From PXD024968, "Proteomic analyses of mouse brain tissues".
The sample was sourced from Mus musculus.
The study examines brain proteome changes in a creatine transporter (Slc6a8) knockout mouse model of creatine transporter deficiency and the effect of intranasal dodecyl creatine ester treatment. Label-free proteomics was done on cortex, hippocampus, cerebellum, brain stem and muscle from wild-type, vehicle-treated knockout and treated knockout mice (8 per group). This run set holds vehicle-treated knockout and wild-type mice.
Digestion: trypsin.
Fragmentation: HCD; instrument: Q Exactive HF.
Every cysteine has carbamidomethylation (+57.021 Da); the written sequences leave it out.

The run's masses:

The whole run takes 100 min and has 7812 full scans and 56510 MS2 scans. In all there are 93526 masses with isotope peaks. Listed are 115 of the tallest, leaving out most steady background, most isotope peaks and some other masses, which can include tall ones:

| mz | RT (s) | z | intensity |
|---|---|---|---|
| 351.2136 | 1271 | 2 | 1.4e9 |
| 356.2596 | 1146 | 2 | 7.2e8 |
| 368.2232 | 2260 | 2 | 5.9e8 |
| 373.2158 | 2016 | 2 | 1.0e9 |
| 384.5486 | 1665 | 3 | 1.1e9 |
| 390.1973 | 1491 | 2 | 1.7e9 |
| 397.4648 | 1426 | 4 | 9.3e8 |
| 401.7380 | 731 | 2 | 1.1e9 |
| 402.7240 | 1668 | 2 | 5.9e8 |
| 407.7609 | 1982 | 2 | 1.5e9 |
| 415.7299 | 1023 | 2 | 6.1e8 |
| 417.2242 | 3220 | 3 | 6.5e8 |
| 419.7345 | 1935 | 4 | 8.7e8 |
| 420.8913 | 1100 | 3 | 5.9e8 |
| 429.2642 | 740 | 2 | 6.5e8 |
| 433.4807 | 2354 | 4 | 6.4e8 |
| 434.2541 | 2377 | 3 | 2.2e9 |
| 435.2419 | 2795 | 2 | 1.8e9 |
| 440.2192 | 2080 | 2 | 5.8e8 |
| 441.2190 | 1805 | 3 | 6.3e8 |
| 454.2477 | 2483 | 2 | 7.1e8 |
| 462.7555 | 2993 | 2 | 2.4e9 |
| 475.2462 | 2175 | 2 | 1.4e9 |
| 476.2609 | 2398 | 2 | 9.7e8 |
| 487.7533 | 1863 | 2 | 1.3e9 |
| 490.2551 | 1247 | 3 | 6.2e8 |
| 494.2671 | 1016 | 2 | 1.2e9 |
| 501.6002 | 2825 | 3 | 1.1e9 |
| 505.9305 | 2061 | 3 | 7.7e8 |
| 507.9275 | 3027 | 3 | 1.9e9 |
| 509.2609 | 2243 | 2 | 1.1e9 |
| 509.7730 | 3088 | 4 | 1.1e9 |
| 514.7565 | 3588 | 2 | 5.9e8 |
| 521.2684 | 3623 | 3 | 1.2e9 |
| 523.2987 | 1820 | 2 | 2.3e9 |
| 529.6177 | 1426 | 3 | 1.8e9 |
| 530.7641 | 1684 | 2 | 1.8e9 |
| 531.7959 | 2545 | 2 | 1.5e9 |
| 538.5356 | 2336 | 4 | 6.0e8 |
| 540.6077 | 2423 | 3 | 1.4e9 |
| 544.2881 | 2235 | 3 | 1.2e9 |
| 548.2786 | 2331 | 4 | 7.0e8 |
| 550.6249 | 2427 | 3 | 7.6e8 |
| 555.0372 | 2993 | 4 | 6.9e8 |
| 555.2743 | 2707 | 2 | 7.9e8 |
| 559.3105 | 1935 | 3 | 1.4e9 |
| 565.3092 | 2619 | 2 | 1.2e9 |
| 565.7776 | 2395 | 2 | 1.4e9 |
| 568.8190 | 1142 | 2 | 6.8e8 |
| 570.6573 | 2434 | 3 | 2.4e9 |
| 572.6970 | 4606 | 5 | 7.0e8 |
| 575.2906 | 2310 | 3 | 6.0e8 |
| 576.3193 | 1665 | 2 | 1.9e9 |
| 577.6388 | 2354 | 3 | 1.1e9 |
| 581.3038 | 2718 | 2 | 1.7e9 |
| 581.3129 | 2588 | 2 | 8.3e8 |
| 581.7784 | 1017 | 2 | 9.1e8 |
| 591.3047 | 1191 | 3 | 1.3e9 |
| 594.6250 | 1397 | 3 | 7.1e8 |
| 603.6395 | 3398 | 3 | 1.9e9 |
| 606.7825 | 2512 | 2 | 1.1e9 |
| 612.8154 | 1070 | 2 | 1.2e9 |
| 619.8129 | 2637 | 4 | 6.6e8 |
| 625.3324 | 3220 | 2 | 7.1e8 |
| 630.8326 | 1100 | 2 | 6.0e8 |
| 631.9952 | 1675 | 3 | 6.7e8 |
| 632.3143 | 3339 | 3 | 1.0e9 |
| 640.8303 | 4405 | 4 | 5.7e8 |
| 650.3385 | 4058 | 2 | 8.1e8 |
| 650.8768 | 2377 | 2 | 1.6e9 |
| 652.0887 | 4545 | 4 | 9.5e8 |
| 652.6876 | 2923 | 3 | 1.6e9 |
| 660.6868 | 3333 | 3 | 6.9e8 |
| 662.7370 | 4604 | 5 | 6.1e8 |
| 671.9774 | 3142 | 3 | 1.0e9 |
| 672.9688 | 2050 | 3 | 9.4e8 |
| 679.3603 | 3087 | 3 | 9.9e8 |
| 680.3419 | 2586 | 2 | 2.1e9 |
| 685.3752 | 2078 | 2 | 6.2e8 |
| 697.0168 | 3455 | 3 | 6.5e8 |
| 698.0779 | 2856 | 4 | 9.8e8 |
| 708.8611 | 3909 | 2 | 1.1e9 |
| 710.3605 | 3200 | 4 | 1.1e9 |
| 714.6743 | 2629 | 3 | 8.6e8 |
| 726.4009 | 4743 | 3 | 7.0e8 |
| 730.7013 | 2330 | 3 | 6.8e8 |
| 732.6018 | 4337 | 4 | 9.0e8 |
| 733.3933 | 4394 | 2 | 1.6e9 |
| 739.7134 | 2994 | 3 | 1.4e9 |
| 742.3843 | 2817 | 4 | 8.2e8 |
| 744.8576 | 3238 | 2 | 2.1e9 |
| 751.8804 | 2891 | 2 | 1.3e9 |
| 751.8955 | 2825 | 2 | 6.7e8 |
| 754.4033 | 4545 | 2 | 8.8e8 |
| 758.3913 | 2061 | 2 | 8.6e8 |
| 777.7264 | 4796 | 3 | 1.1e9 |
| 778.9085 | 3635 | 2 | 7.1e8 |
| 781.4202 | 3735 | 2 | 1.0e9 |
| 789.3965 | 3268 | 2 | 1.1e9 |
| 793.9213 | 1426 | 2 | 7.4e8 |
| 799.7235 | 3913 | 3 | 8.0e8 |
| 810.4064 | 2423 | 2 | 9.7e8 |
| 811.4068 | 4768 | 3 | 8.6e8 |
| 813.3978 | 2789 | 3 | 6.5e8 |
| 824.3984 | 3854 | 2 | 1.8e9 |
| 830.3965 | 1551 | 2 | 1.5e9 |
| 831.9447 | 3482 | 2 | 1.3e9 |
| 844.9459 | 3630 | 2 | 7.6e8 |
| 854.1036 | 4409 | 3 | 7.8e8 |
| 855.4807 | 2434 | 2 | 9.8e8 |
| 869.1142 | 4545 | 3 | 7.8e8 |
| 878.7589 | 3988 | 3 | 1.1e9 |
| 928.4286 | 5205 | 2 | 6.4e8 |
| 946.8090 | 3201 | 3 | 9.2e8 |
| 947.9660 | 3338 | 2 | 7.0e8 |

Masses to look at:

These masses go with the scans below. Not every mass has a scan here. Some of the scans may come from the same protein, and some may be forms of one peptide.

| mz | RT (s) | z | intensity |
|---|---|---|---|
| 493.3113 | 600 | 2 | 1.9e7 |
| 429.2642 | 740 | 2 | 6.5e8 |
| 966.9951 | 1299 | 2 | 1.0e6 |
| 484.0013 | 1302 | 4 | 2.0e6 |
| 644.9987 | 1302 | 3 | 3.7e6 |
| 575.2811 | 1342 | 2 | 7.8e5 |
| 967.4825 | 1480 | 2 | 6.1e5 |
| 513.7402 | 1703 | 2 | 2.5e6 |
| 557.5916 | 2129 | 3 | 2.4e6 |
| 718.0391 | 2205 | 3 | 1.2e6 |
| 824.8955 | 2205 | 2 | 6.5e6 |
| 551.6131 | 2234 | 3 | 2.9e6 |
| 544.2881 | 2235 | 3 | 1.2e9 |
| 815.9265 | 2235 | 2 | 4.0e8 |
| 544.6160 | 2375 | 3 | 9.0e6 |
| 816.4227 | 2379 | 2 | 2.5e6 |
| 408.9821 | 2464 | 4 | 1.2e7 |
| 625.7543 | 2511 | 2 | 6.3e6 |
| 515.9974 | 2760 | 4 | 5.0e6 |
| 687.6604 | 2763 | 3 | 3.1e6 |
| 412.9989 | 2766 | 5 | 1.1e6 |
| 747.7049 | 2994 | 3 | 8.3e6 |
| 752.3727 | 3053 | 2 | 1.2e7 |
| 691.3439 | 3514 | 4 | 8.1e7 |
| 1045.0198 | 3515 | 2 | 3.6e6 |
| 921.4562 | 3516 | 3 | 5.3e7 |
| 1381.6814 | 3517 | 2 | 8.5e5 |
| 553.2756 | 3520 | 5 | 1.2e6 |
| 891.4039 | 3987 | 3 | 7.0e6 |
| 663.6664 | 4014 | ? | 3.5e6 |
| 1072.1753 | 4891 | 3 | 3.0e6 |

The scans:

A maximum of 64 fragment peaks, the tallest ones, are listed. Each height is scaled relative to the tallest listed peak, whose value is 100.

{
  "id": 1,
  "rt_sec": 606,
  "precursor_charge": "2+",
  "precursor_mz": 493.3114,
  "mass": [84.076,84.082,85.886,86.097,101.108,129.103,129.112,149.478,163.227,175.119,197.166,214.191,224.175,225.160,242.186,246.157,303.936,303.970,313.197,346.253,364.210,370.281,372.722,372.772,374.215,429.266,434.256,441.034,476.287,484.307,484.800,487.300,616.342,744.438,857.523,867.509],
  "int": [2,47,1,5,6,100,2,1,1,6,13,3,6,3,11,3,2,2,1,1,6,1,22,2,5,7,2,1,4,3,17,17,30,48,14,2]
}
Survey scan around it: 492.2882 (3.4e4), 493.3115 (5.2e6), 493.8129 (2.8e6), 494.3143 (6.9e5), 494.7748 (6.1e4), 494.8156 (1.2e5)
Explained peaks:
mz,ion
175.119,y1
246.157,y2
374.215,y3
487.300,y4
616.342,y5
744.438,y6
372.722,y6^2
857.523,y7
429.266,y7^2
242.186,b2
370.281,b3
364.210,y6-NH3^2
224.175,b2-H2O
225.160,b2-NH3
101.108,a1
214.191,a2
484.307,parent-H2O^2
484.800,parent-NH3^2
84.082,immonium K-NH3
86.097,immonium L/I
129.112,immonium R
Proposed sequence: KIKELQAR 0.50; alternatively KLKELQAR 0.50
These differ only by I and L, which have the same mass.
Protein: Myosin-4 (Myh4, Q5SX39) (or a close relative)

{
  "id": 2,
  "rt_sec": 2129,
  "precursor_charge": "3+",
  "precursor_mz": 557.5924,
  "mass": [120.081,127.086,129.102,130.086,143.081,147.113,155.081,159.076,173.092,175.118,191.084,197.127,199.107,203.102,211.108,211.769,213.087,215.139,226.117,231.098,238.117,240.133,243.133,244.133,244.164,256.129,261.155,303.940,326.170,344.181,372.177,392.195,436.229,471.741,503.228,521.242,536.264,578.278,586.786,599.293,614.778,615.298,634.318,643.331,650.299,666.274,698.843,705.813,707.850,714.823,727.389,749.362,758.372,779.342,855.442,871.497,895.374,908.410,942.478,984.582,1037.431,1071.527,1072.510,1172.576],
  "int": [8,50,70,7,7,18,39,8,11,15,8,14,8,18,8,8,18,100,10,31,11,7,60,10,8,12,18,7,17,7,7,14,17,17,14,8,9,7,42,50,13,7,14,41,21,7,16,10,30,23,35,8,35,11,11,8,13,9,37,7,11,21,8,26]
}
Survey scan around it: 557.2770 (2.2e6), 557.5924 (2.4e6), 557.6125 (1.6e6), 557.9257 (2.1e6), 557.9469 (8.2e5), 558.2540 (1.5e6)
Explained peaks: -
Proposed sequence: no peptide assigned

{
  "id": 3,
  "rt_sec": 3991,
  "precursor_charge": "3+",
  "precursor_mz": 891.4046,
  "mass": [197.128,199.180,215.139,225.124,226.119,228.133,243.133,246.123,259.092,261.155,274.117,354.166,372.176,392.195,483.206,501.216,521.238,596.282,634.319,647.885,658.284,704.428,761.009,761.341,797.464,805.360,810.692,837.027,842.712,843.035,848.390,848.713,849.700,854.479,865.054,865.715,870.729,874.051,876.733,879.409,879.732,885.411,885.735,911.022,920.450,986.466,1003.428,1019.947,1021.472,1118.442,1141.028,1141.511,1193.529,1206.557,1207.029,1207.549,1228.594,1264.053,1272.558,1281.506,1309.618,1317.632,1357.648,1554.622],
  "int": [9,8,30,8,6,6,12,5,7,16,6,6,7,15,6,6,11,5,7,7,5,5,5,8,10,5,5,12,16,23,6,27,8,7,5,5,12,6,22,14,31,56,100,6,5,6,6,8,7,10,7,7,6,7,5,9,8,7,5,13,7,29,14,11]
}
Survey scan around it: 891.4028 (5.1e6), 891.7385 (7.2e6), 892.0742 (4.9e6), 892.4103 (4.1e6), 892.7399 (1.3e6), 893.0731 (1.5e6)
Explained peaks: -
Proposed sequence: unknown

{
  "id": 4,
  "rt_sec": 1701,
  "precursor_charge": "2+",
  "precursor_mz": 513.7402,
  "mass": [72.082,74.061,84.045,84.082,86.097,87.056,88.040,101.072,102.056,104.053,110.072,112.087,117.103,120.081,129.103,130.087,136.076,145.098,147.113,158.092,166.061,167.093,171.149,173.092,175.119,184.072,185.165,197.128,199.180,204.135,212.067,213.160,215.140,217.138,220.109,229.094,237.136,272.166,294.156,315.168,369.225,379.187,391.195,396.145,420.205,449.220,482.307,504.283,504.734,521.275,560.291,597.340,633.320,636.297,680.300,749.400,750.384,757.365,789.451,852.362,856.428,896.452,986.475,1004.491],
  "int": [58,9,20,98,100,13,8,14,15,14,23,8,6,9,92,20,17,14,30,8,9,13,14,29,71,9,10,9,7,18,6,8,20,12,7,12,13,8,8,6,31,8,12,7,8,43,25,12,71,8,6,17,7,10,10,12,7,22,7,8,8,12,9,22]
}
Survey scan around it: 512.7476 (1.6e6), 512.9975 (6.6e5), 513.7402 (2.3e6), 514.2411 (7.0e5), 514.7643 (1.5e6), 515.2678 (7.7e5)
Explained peaks:
mz,ion
175.119,y1
391.195,y3
504.283,y4
633.320,y5
852.362,b7
158.092,y1-NH3
504.734,parent-H2O^2
84.045,immonium E-H2O
86.097,immonium L/I
102.056,immonium E
112.087,immonium R-NH3
Proposed sequence: ELEEISER with a sodium ion in place of a proton (+21.982 Da); the site is not settled 0.25; alternatively ELEELSER + a sodium ion in place of a proton (+21.982 Da) (site open) 0.25; alternatively anything else 0.50
These differ only by I and L, which have the same mass.
Protein: Myosin-4 (Myh4, Q5SX39) (or a close relative), if the peptide is right

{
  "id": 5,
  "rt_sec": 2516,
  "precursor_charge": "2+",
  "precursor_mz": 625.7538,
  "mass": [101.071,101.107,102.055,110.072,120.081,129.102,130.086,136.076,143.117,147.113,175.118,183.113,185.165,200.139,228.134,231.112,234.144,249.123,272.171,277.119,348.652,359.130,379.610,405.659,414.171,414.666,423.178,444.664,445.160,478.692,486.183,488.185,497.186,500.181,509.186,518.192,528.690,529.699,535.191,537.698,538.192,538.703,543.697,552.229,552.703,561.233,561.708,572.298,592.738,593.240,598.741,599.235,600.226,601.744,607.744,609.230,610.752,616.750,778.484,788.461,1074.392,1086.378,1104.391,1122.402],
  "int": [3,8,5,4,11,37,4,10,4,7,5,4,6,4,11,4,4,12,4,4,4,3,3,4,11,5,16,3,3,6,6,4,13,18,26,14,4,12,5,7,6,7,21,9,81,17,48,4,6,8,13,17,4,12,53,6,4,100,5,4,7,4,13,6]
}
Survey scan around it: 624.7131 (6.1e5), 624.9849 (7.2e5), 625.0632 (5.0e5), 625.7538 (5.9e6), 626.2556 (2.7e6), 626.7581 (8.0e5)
Explained peaks: -
Proposed sequence: unassigned

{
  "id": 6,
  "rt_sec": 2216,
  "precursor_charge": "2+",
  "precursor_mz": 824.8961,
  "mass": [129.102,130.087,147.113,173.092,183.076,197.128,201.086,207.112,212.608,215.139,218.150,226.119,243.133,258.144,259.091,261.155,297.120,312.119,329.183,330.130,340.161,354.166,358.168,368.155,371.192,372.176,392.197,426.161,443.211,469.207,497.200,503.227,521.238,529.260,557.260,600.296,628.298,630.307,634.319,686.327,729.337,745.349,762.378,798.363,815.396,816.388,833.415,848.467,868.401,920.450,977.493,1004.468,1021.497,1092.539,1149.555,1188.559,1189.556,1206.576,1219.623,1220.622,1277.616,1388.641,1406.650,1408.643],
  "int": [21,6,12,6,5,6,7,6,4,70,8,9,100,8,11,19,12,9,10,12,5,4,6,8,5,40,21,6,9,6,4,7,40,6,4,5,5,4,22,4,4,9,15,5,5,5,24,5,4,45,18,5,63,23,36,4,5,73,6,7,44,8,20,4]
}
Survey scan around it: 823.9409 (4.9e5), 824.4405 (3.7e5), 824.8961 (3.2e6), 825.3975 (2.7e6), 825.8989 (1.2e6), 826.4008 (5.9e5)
Explained peaks:
mz,ion
147.113,y1
261.155,y2
392.197,y3
521.238,y4
634.319,y5
762.378,y6
833.415,y7
920.450,y8
1021.497,y9
1092.539,y10
1149.555,y11
1206.576,y12
1277.616,y13
1406.650,y14
243.133,b2
372.176,b3
443.211,b4
557.260,b6
628.298,b7
729.337,b8
1388.641,b14
129.102,y1-H2O
130.087,y1-NH3
503.227,y4-H2O
745.349,y6-NH3
815.396,y7-H2O
1004.468,y9-NH3
1188.559,y12-H2O
1189.556,y12-NH3
630.307,y13-H2O^2
354.166,b3-H2O
798.363,b9-H2O
215.139,a2
529.260,a6
600.296,a7
173.092,AT internal
183.076,EA-H2O internal
201.086,EA internal
259.091,EE internal
312.119,EEA-H2O internal
330.130,EEA internal
371.192,QIE internal
Proposed sequence: LEEAGGATSAQIEMNK 0.99
Protein: Myosin-4 (Myh4, Q5SX39) (or a close relative)

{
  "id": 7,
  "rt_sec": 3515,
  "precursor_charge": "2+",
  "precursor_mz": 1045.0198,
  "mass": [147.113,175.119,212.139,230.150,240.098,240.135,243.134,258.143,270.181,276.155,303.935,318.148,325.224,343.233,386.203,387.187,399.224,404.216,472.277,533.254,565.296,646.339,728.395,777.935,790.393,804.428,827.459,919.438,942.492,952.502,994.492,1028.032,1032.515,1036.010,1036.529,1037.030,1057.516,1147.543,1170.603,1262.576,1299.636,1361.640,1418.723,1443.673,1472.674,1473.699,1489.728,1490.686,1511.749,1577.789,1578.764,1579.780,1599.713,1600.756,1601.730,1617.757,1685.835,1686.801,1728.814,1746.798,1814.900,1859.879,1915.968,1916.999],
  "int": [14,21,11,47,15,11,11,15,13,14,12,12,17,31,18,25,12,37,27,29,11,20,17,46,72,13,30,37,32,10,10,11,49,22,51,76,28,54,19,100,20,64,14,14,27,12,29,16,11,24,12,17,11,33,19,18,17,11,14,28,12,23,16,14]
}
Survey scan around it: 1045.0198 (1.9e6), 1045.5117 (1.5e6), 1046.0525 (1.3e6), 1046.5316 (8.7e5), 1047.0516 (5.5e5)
Explained peaks:
mz,ion
147.113,y1
276.155,y2
404.216,y3
533.254,y4
646.339,y5
790.393,y7
919.438,y8
1032.515,y9
1147.543,y10
1262.576,y11
1361.640,y12
1617.757,y14
1746.798,y15
1859.879,y16
994.492,y17^2
230.150,b2
343.233,b3
472.277,b4
728.395,b6
827.459,b7
942.492,b8
1057.516,b9
1170.603,b10
1299.636,b11
1443.673,b13
1685.835,b15
258.143,y2-H2O
386.203,y3-H2O
387.187,y3-NH3
1472.674,y13-NH3
1600.756,y14-NH3
1728.814,y15-H2O
212.139,b2-H2O
325.224,b3-H2O
1036.010,parent-H2O^2
243.134,LE internal
Proposed sequence: TKLEQQVDDLEGSLEQEK 0.99
Protein: Myosin-4 (Myh4, Q5SX39) (or a close relative)

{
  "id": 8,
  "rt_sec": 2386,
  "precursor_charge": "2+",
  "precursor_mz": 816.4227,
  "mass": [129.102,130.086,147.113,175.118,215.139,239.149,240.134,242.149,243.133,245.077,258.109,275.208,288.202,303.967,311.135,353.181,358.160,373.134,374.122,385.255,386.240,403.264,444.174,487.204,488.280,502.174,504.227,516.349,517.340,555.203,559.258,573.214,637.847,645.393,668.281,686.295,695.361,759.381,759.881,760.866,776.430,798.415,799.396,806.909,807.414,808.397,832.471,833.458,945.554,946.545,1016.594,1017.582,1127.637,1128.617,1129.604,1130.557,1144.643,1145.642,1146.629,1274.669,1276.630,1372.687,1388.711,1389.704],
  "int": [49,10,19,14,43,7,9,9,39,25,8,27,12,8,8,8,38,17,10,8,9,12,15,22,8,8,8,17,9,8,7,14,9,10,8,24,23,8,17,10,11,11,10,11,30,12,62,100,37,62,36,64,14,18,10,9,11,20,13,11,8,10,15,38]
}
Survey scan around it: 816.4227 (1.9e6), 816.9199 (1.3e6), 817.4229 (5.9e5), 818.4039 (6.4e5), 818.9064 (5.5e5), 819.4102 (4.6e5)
Explained peaks:
mz,ion
147.113,y1
275.208,y2
403.264,y3
516.349,y4
645.393,y5
776.430,y6
833.458,y7
946.545,y8
1017.582,y9
1145.642,y10
1274.669,y11
637.847,y11^2
1389.704,y12
695.361,y12^2
759.881,y13^2
243.133,b2
358.160,b3
487.204,b4
686.295,b6
799.396,b7
129.102,y1-H2O
130.086,y1-NH3
385.255,y3-H2O
386.240,y3-NH3
1128.617,y10-NH3
1372.687,y12-NH3
668.281,b6-H2O
215.139,a2
807.414,parent-H2O^2
242.149,LQ internal
245.077,ED internal
258.109,EQ internal
373.134,DEQ internal
374.122,EDE internal
444.174,DEQA internal
502.174,EDEQ internal
Proposed sequence: IEDEQALGMQ(deam)LQKK 0.98
Protein: Myosin-4 (Myh4, Q5SX39) (or a close relative)

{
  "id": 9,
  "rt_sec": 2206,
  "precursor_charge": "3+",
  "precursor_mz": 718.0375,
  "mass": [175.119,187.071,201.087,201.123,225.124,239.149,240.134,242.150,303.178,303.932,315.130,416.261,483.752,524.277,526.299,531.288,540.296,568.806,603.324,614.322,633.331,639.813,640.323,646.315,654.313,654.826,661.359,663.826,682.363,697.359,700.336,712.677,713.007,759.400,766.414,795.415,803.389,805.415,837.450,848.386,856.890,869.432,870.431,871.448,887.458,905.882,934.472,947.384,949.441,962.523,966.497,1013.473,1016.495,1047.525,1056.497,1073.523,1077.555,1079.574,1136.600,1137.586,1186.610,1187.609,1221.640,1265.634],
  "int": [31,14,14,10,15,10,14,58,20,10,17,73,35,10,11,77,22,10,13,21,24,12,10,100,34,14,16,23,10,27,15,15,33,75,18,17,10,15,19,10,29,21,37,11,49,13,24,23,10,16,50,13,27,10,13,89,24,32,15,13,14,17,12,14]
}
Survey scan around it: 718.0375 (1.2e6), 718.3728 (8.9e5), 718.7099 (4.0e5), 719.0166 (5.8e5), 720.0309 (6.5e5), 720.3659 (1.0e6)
Explained peaks:
mz,ion
175.119,y1
303.178,y2
416.261,y3
531.288,y4
646.315,y5
759.400,y6
887.458,y7
1016.495,y8
1073.523,y9
1186.610,y10
766.414,b7
837.450,b8
966.497,b9
483.752,b9^2
1079.574,b10
540.296,b10^2
1136.600,b11
568.806,b11^2
1265.634,b12
633.331,b12^2
697.359,b13^2
870.431,y7-NH3
1056.497,y9-NH3
187.071,AD internal
201.087,AE internal
242.150,QI internal
315.130,GEQ internal
1187.609,y10 isotope
Proposed sequence: KKHADSVAELGEQIDN(deam)LQR 0.98
Protein: Myosin-4 (Myh4, Q5SX39) (or a close relative)

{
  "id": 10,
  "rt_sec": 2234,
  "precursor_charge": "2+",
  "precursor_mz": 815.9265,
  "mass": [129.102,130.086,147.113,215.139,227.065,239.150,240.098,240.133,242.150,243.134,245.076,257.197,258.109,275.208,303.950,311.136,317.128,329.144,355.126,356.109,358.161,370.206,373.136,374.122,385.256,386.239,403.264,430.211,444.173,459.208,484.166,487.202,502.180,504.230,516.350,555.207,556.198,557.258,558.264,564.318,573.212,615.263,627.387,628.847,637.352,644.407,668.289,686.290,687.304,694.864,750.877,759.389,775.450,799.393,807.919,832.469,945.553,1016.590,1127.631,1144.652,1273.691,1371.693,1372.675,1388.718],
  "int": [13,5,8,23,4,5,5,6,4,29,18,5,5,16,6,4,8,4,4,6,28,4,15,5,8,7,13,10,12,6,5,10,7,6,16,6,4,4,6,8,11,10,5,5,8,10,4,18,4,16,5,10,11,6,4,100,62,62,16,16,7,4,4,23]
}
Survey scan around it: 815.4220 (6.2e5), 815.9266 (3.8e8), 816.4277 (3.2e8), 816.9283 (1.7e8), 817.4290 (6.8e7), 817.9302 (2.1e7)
Against scan 8, the neutral mass is about 0.99 Da lighter. The peaks in common include scan 8's b2, b3, b4, b6, y1, y2, y3 and y4. Moved by the same mass: scan 8's y5 to 644.407, y6 to 775.450, y7 to 832.469, y8 to 945.553, y9 to 1016.590.
Explained peaks:
mz,ion
147.113,y1
275.208,y2
403.264,y3
516.350,y4
644.407,y5
775.450,y6
832.469,y7
945.553,y8
1016.590,y9
1144.652,y10
1273.691,y11
637.352,y11^2
1388.718,y12
694.864,y12^2
759.389,y13^2
243.134,b2
358.161,b3
487.202,b4
615.263,b5
686.290,b6
129.102,y1-H2O
130.086,y1-NH3
257.197,y2-H2O
385.256,y3-H2O
386.239,y3-NH3
627.387,y5-NH3
1127.631,y10-NH3
564.318,y10-NH3^2
1371.693,y12-NH3
750.877,y13-NH3^2
668.289,b6-H2O
215.139,a2
459.208,a4
227.065,ED-H2O internal
240.098,EQ-H2O internal
242.150,QL internal
245.076,ED internal
258.109,EQ internal
311.136,EQA-H2O internal
317.128,GMQ internal
329.144,EQA internal
355.126,DEQ-H2O internal
356.109,EDE-H2O internal
370.206,QLQ internal
373.136,DEQ internal
374.122,EDE internal
430.211,LGMQ internal
444.173,DEQA internal
502.180,EDEQ internal
Proposed sequence: IEDEQALGMQLQKK 0.99
Protein: Myosin-4 (Myh4, Q5SX39) (or a close relative)

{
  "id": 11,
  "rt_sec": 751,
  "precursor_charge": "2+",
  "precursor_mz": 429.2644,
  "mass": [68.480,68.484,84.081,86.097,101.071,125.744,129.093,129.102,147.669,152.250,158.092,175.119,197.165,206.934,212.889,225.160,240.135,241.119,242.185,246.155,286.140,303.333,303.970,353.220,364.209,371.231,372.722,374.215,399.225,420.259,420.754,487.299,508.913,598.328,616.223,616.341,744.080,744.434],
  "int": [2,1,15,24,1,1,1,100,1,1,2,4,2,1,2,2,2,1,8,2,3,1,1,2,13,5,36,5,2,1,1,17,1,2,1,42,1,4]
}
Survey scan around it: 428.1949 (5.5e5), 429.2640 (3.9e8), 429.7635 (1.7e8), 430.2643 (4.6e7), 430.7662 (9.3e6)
Explained peaks:
mz,ion
175.119,y1
246.155,y2
374.215,y3
487.299,y4
616.341,y5
744.434,y6
372.722,y6^2
242.185,b2
371.231,b3
158.092,y1-NH3
598.328,y5-H2O
364.209,y6-NH3^2
225.160,b2-NH3
353.220,b3-H2O
420.259,parent-H2O^2
420.754,parent-NH3^2
84.081,immonium K-NH3
86.097,immonium L/I
101.071,immonium Q
Proposed sequence: IKELQAR 0.50; alternatively LKELQAR 0.50
These differ only by I and L, which have the same mass.
Protein: Myosin-4 (Myh4, Q5SX39) (or a close relative)

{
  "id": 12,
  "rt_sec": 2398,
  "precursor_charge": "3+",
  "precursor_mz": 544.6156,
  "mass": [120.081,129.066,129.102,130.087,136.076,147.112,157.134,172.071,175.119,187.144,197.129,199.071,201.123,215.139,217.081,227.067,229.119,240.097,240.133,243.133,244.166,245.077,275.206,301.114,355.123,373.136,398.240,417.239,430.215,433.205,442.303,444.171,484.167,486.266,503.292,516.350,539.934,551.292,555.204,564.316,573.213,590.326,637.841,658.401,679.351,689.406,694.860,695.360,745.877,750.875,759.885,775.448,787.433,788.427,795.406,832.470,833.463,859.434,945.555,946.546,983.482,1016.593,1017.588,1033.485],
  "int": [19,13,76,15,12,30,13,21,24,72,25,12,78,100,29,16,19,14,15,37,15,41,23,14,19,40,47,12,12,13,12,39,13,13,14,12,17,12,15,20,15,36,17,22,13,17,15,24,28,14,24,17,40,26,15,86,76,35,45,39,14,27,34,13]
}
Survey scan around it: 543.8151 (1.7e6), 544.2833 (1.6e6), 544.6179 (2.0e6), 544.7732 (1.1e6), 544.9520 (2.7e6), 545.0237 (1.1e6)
The same neutral mass as scan 8, at another charge and at about the same time. A modification may sit on another residue here, which would move the fragments between the two sites. Shared peaks include that scan's b2, y1, y2, y4, y11^2, y12^2 and y13^2.
Explained peaks:
mz,ion
147.112,y1
275.206,y2
516.350,y4
775.448,y6
832.470,y7
945.555,y8
1016.593,y9
637.841,y11^2
695.360,y12^2
759.885,y13^2
243.133,b2
129.102,y1-H2O
130.087,y1-NH3
750.875,y13-H2O^2
215.139,a2
430.215,LGMQ internal
1017.588,y9 isotope
Proposed sequence: IEDEQ(deam)ALGMQLQKK 0.95
Protein: Myosin-4 (Myh4, Q5SX39) (or a close relative)

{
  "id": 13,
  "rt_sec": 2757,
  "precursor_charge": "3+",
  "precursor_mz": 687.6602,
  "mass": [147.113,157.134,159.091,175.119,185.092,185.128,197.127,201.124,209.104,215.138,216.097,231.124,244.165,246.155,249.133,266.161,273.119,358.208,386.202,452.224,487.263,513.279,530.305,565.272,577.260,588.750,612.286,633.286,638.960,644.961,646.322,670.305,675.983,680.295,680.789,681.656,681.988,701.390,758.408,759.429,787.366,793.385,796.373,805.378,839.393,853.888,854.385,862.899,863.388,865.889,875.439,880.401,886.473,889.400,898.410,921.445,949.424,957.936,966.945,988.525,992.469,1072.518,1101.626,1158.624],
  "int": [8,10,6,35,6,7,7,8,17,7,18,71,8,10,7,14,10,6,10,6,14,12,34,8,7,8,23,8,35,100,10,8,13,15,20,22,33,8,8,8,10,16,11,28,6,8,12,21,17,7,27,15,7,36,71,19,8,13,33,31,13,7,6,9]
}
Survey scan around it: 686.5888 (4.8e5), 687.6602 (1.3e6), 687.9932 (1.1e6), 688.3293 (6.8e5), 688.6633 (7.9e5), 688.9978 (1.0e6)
Explained peaks:
mz,ion
175.119,y1
530.305,y4
758.408,y6
886.473,y7
612.286,y10^2
805.378,y14^2
862.899,y15^2
898.410,y16^2
966.945,y17^2
644.961,y17^3
266.161,b2
452.224,b4
513.279,y4-NH3
796.373,y14-H2O^2
853.888,y15-H2O^2
854.385,y15-NH3^2
889.400,y16-H2O^2
957.936,y17-H2O^2
249.133,b2-NH3
681.656,parent-H2O^3
681.988,parent-NH3^3
Proposed sequence: KHADSVAELGEQIDNLQR, carrying a calcium ion in place of two protons (+37.947 Da) at an undetermined site 0.90
Protein: Myosin-4 (Myh4, Q5SX39) (or a close relative)

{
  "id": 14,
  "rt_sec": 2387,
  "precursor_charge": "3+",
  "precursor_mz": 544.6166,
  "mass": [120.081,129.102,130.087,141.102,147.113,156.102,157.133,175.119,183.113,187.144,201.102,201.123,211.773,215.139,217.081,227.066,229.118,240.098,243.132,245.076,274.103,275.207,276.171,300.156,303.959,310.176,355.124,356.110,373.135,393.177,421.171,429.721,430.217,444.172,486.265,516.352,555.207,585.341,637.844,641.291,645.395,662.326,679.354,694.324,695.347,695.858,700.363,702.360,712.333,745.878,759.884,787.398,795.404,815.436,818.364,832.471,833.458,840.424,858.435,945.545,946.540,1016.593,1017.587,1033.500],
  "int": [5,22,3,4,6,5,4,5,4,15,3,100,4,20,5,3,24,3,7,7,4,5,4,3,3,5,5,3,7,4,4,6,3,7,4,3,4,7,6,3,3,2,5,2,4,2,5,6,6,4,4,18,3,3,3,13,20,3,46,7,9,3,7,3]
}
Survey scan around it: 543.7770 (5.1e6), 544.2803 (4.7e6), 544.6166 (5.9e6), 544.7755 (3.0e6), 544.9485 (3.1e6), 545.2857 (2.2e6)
Same neutral mass as scan 8, at another charge and at about the same time. The peaks in common include scan 8's y2, y4, y5, y7, y8, y9, y11^2 and y13^2.
Explained peaks:
mz,ion
147.113,y1
275.207,y2
516.352,y4
645.395,y5
833.458,y7
946.540,y8
1017.587,y9
637.844,y11^2
759.884,y13^2
243.132,b2
129.102,y1-H2O
130.087,y1-NH3
215.139,a2
Proposed sequence: IEDEQALGMQ(deam)LQKK 0.90
Protein: Myosin-4 (Myh4, Q5SX39) (or a close relative)

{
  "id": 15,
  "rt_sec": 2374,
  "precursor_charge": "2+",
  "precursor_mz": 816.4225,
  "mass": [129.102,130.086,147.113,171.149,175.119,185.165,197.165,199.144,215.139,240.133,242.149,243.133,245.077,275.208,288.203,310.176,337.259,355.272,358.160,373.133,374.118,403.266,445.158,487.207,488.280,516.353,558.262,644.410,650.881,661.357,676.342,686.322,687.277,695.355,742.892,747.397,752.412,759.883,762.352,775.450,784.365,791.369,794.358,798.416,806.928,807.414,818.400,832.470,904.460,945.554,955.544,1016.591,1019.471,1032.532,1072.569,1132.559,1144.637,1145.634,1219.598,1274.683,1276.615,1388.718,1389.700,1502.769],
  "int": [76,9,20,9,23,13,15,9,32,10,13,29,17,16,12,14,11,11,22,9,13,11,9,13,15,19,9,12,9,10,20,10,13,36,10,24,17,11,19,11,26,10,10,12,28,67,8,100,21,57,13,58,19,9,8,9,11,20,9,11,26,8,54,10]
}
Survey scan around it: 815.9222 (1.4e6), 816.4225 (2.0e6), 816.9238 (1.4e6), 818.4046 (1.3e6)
Same precursor as scan 8 and at about the same time. A modification may sit on another residue here, which would move the fragments between the two sites. Shared peaks include that scan's y2, y3, y4, y10, y11, y12, y12^2 and y13^2.
Explained peaks:
mz,ion
147.113,y1
275.208,y2
403.266,y3
516.353,y4
644.410,y5
775.450,y6
832.470,y7
945.554,y8
1016.591,y9
1145.634,y10
1274.683,y11
1389.700,y12
695.355,y12^2
759.883,y13^2
243.133,b2
358.160,b3
487.207,b4
687.277,b6
129.102,y1-H2O
130.086,y1-NH3
215.139,a2
807.414,parent-H2O^2
242.149,QL internal
245.077,ED internal
374.118,EDE internal
445.158,DEQ(deam)A internal
Proposed sequence: IEDEQ(deam)ALGMQLQKK 0.99
Protein: Myosin-4 (Myh4, Q5SX39) (or a close relative)

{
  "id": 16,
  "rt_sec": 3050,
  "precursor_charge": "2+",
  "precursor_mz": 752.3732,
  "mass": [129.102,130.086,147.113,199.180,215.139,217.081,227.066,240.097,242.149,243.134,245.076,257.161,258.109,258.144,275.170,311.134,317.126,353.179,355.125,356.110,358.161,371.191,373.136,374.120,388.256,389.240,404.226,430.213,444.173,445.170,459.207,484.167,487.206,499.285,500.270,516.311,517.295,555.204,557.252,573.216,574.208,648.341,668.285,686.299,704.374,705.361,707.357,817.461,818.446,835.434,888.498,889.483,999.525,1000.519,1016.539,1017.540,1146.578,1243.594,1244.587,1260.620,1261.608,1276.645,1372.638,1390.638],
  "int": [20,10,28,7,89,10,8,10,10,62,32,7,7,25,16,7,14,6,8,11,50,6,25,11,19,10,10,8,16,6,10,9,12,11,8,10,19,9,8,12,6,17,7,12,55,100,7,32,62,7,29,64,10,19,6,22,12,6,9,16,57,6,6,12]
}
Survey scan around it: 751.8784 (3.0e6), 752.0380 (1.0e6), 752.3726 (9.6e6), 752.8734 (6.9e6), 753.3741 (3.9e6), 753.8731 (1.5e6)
Relative to scan 12, the neutral mass is about 128.09 Da lighter. Shared peaks include that scan's b2 and y1. Shifted by that mass: that scan's y4 to 388.256 (y3 here).
Explained peaks:
mz,ion
147.113,y1
275.170,y2
388.256,y3
517.295,y4
648.341,y5
705.361,y6
353.179,y6^2
818.446,y7
889.483,y8
1017.540,y9
1146.578,y10
1261.608,y11
1390.638,y12
243.134,b2
358.161,b3
487.206,b4
686.299,b6
129.102,y1-H2O
130.086,y1-NH3
257.161,y2-H2O
258.144,y2-NH3
499.285,y4-H2O
500.270,y4-NH3
1000.519,y9-NH3
1243.594,y11-H2O
1244.587,y11-NH3
1372.638,y12-H2O
668.285,b6-H2O
215.139,a2
459.207,a4
217.081,ED-CO internal
227.066,ED-H2O internal
240.097,EQ-H2O internal
242.149,LQ internal
245.076,ED internal
258.109,EQ internal
355.125,DEQ-H2O internal
356.110,EDE-H2O internal
371.191,Q(deam)LQ internal
373.136,DEQ internal
374.120,EDE internal
444.173,DEQA internal
Proposed sequence: IEDEQALGMQ(deam)LQK 0.95
Protein: Myosin-4 (Myh4, Q5SX39) (or a close relative)

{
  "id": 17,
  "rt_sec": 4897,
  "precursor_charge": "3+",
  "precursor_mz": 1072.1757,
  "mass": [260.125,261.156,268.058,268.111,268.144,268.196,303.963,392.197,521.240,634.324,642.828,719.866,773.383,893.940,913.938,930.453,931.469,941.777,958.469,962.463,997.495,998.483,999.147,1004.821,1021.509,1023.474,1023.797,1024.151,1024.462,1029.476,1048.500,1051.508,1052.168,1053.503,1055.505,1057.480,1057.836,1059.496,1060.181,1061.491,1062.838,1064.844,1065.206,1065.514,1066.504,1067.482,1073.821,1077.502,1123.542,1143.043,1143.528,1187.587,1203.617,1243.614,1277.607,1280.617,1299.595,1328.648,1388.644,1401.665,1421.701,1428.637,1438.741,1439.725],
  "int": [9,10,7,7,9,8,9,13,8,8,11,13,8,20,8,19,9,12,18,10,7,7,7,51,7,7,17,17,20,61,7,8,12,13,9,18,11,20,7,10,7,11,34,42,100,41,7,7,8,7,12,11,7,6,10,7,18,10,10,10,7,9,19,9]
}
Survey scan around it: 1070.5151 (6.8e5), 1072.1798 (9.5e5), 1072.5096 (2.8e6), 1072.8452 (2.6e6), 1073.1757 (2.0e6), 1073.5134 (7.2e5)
Explained peaks:
mz,ion
261.156,y2
392.197,y3
521.240,y4
634.324,y5
1021.509,y9
1277.607,y13
1428.637,y14
913.938,y17^2
1143.043,y21^2
1004.821,y27^3
930.453,b8
1059.496,b9
1388.644,b12
893.940,b15^2
1066.504,parent-NH3^3
260.125,ATS internal
Proposed sequence: SDLSRELEEISERLEEAGGATSAQIEMNK + a sodium ion in place of a proton (+21.982 Da) (site open) 0.40; alternatively anything else 0.60
Protein: Myosin-4 (Myh4, Q5SX39) (or a close relative), if the peptide is right

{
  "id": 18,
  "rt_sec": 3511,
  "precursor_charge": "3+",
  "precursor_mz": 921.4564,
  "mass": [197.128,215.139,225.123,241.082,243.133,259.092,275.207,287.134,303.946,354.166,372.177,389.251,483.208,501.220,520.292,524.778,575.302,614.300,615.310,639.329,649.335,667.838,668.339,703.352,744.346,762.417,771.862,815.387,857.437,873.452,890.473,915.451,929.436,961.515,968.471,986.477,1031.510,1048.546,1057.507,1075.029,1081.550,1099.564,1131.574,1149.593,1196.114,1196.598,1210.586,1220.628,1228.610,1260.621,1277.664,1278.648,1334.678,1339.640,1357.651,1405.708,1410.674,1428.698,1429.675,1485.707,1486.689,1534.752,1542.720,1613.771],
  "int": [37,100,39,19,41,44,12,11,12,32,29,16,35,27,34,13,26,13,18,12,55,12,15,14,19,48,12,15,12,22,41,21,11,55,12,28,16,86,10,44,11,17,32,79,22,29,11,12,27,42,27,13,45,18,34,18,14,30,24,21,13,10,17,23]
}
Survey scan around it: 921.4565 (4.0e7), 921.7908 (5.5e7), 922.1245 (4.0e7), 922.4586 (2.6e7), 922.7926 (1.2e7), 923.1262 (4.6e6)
Explained peaks:
mz,ion
275.207,y2
389.251,y3
520.292,y4
649.335,y5
762.417,y6
890.473,y7
961.515,y8
1048.546,y9
524.778,y9^2
1149.593,y10
575.302,y10^2
1220.628,y11
1277.664,y12
639.329,y12^2
1334.678,y13
667.838,y13^2
1405.708,y14
703.352,y14^2
1534.752,y15
1031.510,y19^2
1075.029,y20^2
1131.574,y21^2
1196.114,y22^2
1260.621,y23^2
243.133,b2
372.177,b3
501.220,b4
614.300,b5
986.477,b8
1099.564,b9
1228.610,b10
1357.651,b11
1428.698,b12
1485.707,b13
1542.720,b14
771.862,b14^2
1613.771,b15
1057.507,b20^2
873.452,y7-NH3
225.123,b2-H2O
354.166,b3-H2O
483.208,b4-H2O
968.471,b8-H2O
1081.550,b9-H2O
1210.586,b10-H2O
1339.640,b11-H2O
1410.674,b12-H2O
215.139,a2
915.451,parent-H2O^3
241.082,EE-H2O internal
259.092,EE internal
287.134,SAQ internal
668.339,y13^2 isotope
Proposed sequence: ELEEISERLEEAGGATSAQIEMNKK 0.99
Protein: Myosin-4 (Myh4, Q5SX39) (or a close relative)

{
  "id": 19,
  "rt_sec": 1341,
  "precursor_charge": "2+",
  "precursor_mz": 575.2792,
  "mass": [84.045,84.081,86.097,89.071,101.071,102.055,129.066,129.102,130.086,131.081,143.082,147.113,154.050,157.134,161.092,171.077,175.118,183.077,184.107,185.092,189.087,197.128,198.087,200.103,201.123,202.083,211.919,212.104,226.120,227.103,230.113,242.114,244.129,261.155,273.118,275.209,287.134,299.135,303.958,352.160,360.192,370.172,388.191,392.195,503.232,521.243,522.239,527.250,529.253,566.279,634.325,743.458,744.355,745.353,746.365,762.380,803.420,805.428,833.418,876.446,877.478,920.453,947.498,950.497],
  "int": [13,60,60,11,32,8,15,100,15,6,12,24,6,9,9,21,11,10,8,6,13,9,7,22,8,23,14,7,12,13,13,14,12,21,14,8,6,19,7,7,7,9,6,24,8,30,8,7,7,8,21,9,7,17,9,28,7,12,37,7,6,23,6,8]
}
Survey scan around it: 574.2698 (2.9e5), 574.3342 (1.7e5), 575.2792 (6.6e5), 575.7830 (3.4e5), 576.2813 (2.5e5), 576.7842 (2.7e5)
Compared with scan 6, this peptide measures about 499.23 Da lighter. Recurring here: that scan's y1, y2, y3, y4, y5, y6, y7 and y8. Moved by the same mass: that scan's b7 to 129.066 (b2 here).
Explained peaks:
mz,ion
147.113,y1
261.155,y2
392.195,y3
521.243,y4
634.325,y5
762.380,y6
833.418,y7
920.453,y8
129.066,b2
230.113,b3
129.102,y1-H2O
130.086,y1-NH3
244.129,y2-NH3
503.232,y4-H2O
745.353,y6-NH3
212.104,b3-H2O
299.135,b4-H2O
370.172,b5-H2O
101.071,a2
566.279,parent-H2O^2
161.092,TS-CO internal
171.077,TS-H2O internal
189.087,TS internal
200.103,AQ internal
287.134,SAQ internal
84.045,immonium E-H2O
84.081,immonium K-NH3
86.097,immonium L/I
102.055,immonium E
Proposed sequence: GATSAQIEMNK 0.99
Protein: Myosin-4 (Myh4, Q5SX39) (or a close relative)

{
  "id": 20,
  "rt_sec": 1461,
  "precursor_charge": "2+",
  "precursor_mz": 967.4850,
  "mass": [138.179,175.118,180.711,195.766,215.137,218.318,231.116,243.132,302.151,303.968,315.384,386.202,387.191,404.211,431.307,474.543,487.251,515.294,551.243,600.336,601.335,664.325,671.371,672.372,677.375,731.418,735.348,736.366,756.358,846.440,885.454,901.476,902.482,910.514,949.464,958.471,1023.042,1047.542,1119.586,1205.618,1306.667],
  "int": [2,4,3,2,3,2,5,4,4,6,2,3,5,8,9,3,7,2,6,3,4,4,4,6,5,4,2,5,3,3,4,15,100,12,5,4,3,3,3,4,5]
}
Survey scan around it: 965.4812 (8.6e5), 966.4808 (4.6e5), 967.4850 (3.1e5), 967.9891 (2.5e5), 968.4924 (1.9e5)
Compared with scan 6, this peptide measures about 285.18 Da heavier. Recurring here: scan 6's b2. Shifted by that mass: scan 6's y3 to 677.375 (y5 here), y6 to 1047.542 (y8 here), y8 to 1205.618 (y10 here), y9 to 1306.667 (y11 here).
Explained peaks:
mz,ion
175.118,y1
431.307,y3
677.375,y5
1047.542,y8
1205.618,y10
1306.667,y11
243.132,b2
901.476,y7-H2O
902.482,y7-NH3
215.137,a2
958.471,parent-H2O^2
Proposed sequence: LEEAGGATSAQIEMN(deam)KKR 0.80; alternatively anything else 0.20
Protein: Myosin-4 (Myh4, Q5SX39) (or a close relative), if the peptide is right

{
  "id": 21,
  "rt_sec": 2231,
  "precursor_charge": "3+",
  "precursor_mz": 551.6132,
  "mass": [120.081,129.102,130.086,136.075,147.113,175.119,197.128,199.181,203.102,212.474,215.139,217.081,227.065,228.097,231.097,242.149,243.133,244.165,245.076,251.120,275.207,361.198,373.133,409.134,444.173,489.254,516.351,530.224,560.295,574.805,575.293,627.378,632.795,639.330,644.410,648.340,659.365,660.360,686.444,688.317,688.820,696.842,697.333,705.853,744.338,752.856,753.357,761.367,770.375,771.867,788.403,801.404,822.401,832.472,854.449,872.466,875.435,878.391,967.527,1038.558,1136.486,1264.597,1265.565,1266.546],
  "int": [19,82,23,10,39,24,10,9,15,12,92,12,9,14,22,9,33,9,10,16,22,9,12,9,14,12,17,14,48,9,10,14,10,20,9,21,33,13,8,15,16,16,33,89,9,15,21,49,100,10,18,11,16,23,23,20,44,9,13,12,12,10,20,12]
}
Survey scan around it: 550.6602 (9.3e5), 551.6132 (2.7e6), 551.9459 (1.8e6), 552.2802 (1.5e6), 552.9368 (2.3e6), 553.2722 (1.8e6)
Explained peaks: -
Proposed sequence: no peptide assigned

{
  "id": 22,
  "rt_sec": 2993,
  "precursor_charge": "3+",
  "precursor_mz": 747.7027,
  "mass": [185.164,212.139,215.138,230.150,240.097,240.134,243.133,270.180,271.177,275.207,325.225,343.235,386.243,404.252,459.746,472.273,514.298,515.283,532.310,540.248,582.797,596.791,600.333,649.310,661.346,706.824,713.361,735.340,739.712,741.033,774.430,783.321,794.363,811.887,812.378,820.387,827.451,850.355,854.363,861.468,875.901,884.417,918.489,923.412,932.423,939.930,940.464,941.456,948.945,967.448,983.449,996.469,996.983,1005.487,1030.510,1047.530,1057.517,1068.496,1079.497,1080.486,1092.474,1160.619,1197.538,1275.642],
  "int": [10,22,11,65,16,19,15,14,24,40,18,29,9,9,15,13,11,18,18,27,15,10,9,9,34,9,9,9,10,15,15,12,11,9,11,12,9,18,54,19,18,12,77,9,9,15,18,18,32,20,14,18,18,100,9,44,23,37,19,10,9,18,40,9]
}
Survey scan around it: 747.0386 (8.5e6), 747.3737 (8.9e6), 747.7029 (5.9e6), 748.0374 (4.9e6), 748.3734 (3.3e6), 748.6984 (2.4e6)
Compared with scan 7, this peptide measures about 152.06 Da heavier. Recurring here: scan 7's b2, b3, b4 and b7.
Explained peaks:
mz,ion
275.207,y2
404.252,y3
532.310,y4
661.346,y5
774.430,y6
861.468,y7
918.489,y8
459.746,y8^2
1047.530,y9
1160.619,y10
1275.642,y11
230.150,b2
343.235,b3
472.273,b4
600.333,b5
827.451,b7
386.243,y3-H2O
514.298,y4-H2O
515.283,y4-NH3
1030.510,y9-NH3
812.378,y14-H2O^2
212.139,b2-H2O
325.225,b3-H2O
215.138,LE-CO internal
243.133,LE internal
Proposed sequence: TKLEQQVDDLEGSLEQEKK + an aluminium ion in place of three protons (+23.958 Da) (site open) 0.90
Protein: Myosin-4 (Myh4, Q5SX39) (or a close relative)

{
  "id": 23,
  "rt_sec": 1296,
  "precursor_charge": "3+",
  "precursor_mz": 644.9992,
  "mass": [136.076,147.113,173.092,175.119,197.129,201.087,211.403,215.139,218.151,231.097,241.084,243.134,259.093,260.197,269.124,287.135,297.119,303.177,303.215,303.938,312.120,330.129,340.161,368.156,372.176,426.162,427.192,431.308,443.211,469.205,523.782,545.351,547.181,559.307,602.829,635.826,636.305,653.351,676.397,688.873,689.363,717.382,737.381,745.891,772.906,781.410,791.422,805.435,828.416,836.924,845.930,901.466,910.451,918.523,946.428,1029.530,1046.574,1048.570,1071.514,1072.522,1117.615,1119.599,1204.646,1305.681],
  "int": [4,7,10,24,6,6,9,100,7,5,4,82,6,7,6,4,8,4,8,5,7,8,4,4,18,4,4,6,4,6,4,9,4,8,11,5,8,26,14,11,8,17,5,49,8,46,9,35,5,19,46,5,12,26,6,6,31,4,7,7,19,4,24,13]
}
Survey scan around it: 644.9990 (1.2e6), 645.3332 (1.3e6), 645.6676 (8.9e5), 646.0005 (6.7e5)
Relative to scan 6, this peptide measures about 284.20 Da heavier. The peaks in common include scan 6's b2, b3 and b4. Shifted by that mass: scan 6's y1 to 431.308 (y3 here), y2 to 545.351 (y4 here), y3 to 676.397 (y5 here), y4 to 805.435 (y6 here), y5 to 918.523 (y7 here).
Explained peaks:
mz,ion
175.119,y1
303.215,y2
431.308,y3
545.351,y4
676.397,y5
805.435,y6
918.523,y7
1046.574,y8
1117.615,y9
559.307,y9^2
1204.646,y10
602.829,y10^2
1305.681,y11
653.351,y11^2
688.873,y12^2
717.382,y13^2
745.891,y14^2
781.410,y15^2
845.930,y16^2
910.451,y17^2
243.134,b2
372.176,b3
443.211,b4
737.381,y14-NH3^2
772.906,y15-NH3^2
836.924,y16-H2O^2
215.139,a2
173.092,AT internal
201.087,EA internal
231.097,EE-CO internal
241.084,EE-H2O internal
259.093,EE internal
269.124,SAQ-H2O internal
287.135,SAQ internal
312.120,EEA-H2O internal
330.129,EEA internal
Proposed sequence: LEEAGGATSAQIEMNKKR 0.99
Protein: Myosin-4 (Myh4, Q5SX39) (or a close relative)

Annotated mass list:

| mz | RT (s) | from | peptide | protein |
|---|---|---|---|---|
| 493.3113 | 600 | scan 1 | KIKELQAR (I or L uncertain) | Myh4 (or a close relative) |
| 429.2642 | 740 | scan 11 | IKELQAR (I or L uncertain) | Myh4 (or a close relative) |
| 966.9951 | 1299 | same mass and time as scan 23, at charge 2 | LEEAGGATSAQIEMNKKR | Myh4 (or a close relative) |
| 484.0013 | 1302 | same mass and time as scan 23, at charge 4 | LEEAGGATSAQIEMNKKR | Myh4 (or a close relative) |
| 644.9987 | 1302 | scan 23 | LEEAGGATSAQIEMNKKR | Myh4 (or a close relative) |
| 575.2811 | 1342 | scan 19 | GATSAQIEMNK | Myh4 (or a close relative) |
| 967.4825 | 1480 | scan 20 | LEEAGGATSAQIEMN(deam)KKR (uncertain) | Myh4 (or a close relative), if the peptide is right |
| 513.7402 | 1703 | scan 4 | ELEEISER and a sodium ion in place of a proton (+21.982 Da), position not fixed by the fragments (only a guess) | Myh4 (or a close relative), if the peptide is right |
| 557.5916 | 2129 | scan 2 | unassigned | - |
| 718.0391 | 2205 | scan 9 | KKHADSVAELGEQIDN(deam)LQR | Myh4 (or a close relative) |
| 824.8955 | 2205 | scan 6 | LEEAGGATSAQIEMNK | Myh4 (or a close relative) |
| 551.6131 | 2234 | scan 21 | unassigned | - |
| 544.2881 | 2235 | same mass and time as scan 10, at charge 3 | IEDEQALGMQLQKK | Myh4 (or a close relative) |
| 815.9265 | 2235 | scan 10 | IEDEQALGMQLQKK | Myh4 (or a close relative) |
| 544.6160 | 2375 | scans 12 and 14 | IEDEQ(deam)ALGMQLQKK | Myh4 (or a close relative) |
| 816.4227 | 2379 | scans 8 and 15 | IEDEQ(deam)ALGMQLQKK | Myh4 (or a close relative) |
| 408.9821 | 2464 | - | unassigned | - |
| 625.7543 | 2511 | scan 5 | unassigned | - |
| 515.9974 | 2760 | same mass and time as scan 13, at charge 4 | KHADSVAELGEQIDNLQR plus a calcium ion in place of two protons (+37.947 Da), site not determined | Myh4 (or a close relative) |
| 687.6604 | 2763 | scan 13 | KHADSVAELGEQIDNLQR with a calcium ion in place of two protons (+37.947 Da); the site is not settled | Myh4 (or a close relative) |
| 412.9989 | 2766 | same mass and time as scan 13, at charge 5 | KHADSVAELGEQIDNLQR plus a calcium ion in place of two protons (+37.947 Da), site not determined | Myh4 (or a close relative) |
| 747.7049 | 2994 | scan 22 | TKLEQQVDDLEGSLEQEKK and an aluminium ion in place of three protons (+23.958 Da), position not fixed by the fragments | Myh4 (or a close relative) |
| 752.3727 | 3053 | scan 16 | IEDEQALGMQ(deam)LQK | Myh4 (or a close relative) |
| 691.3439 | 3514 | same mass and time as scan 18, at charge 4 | ELEEISERLEEAGGATSAQIEMNKK | Myh4 (or a close relative) |
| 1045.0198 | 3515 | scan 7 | TKLEQQVDDLEGSLEQEK | Myh4 (or a close relative) |
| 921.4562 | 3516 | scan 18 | ELEEISERLEEAGGATSAQIEMNKK | Myh4 (or a close relative) |
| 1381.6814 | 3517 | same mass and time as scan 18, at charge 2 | ELEEISERLEEAGGATSAQIEMNKK | Myh4 (or a close relative) |
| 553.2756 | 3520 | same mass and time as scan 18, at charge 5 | ELEEISERLEEAGGATSAQIEMNKK | Myh4 (or a close relative) |
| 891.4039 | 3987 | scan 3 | unassigned | - |
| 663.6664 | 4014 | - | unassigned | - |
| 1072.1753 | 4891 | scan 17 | SDLSRELEEISERLEEAGGATSAQIEMNK plus a sodium ion in place of a proton (+21.982 Da), site not determined (only a guess) | Myh4 (or a close relative), if the peptide is right |

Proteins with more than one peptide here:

- Scans 1, 6, 7, 8, 9, 10, 11, 12, 13, 14, 15, 16, 18, 19, 22 and 23: 12 peptides of Myosin-4 (Myh4, Q5SX39). These scans cover residues 1029-1047, 1098-1118, 1146-1171 and 1198-1216 of its 1939 residues. Each could also come from a close relative. Scans 4, 17 and 20 may belong here too.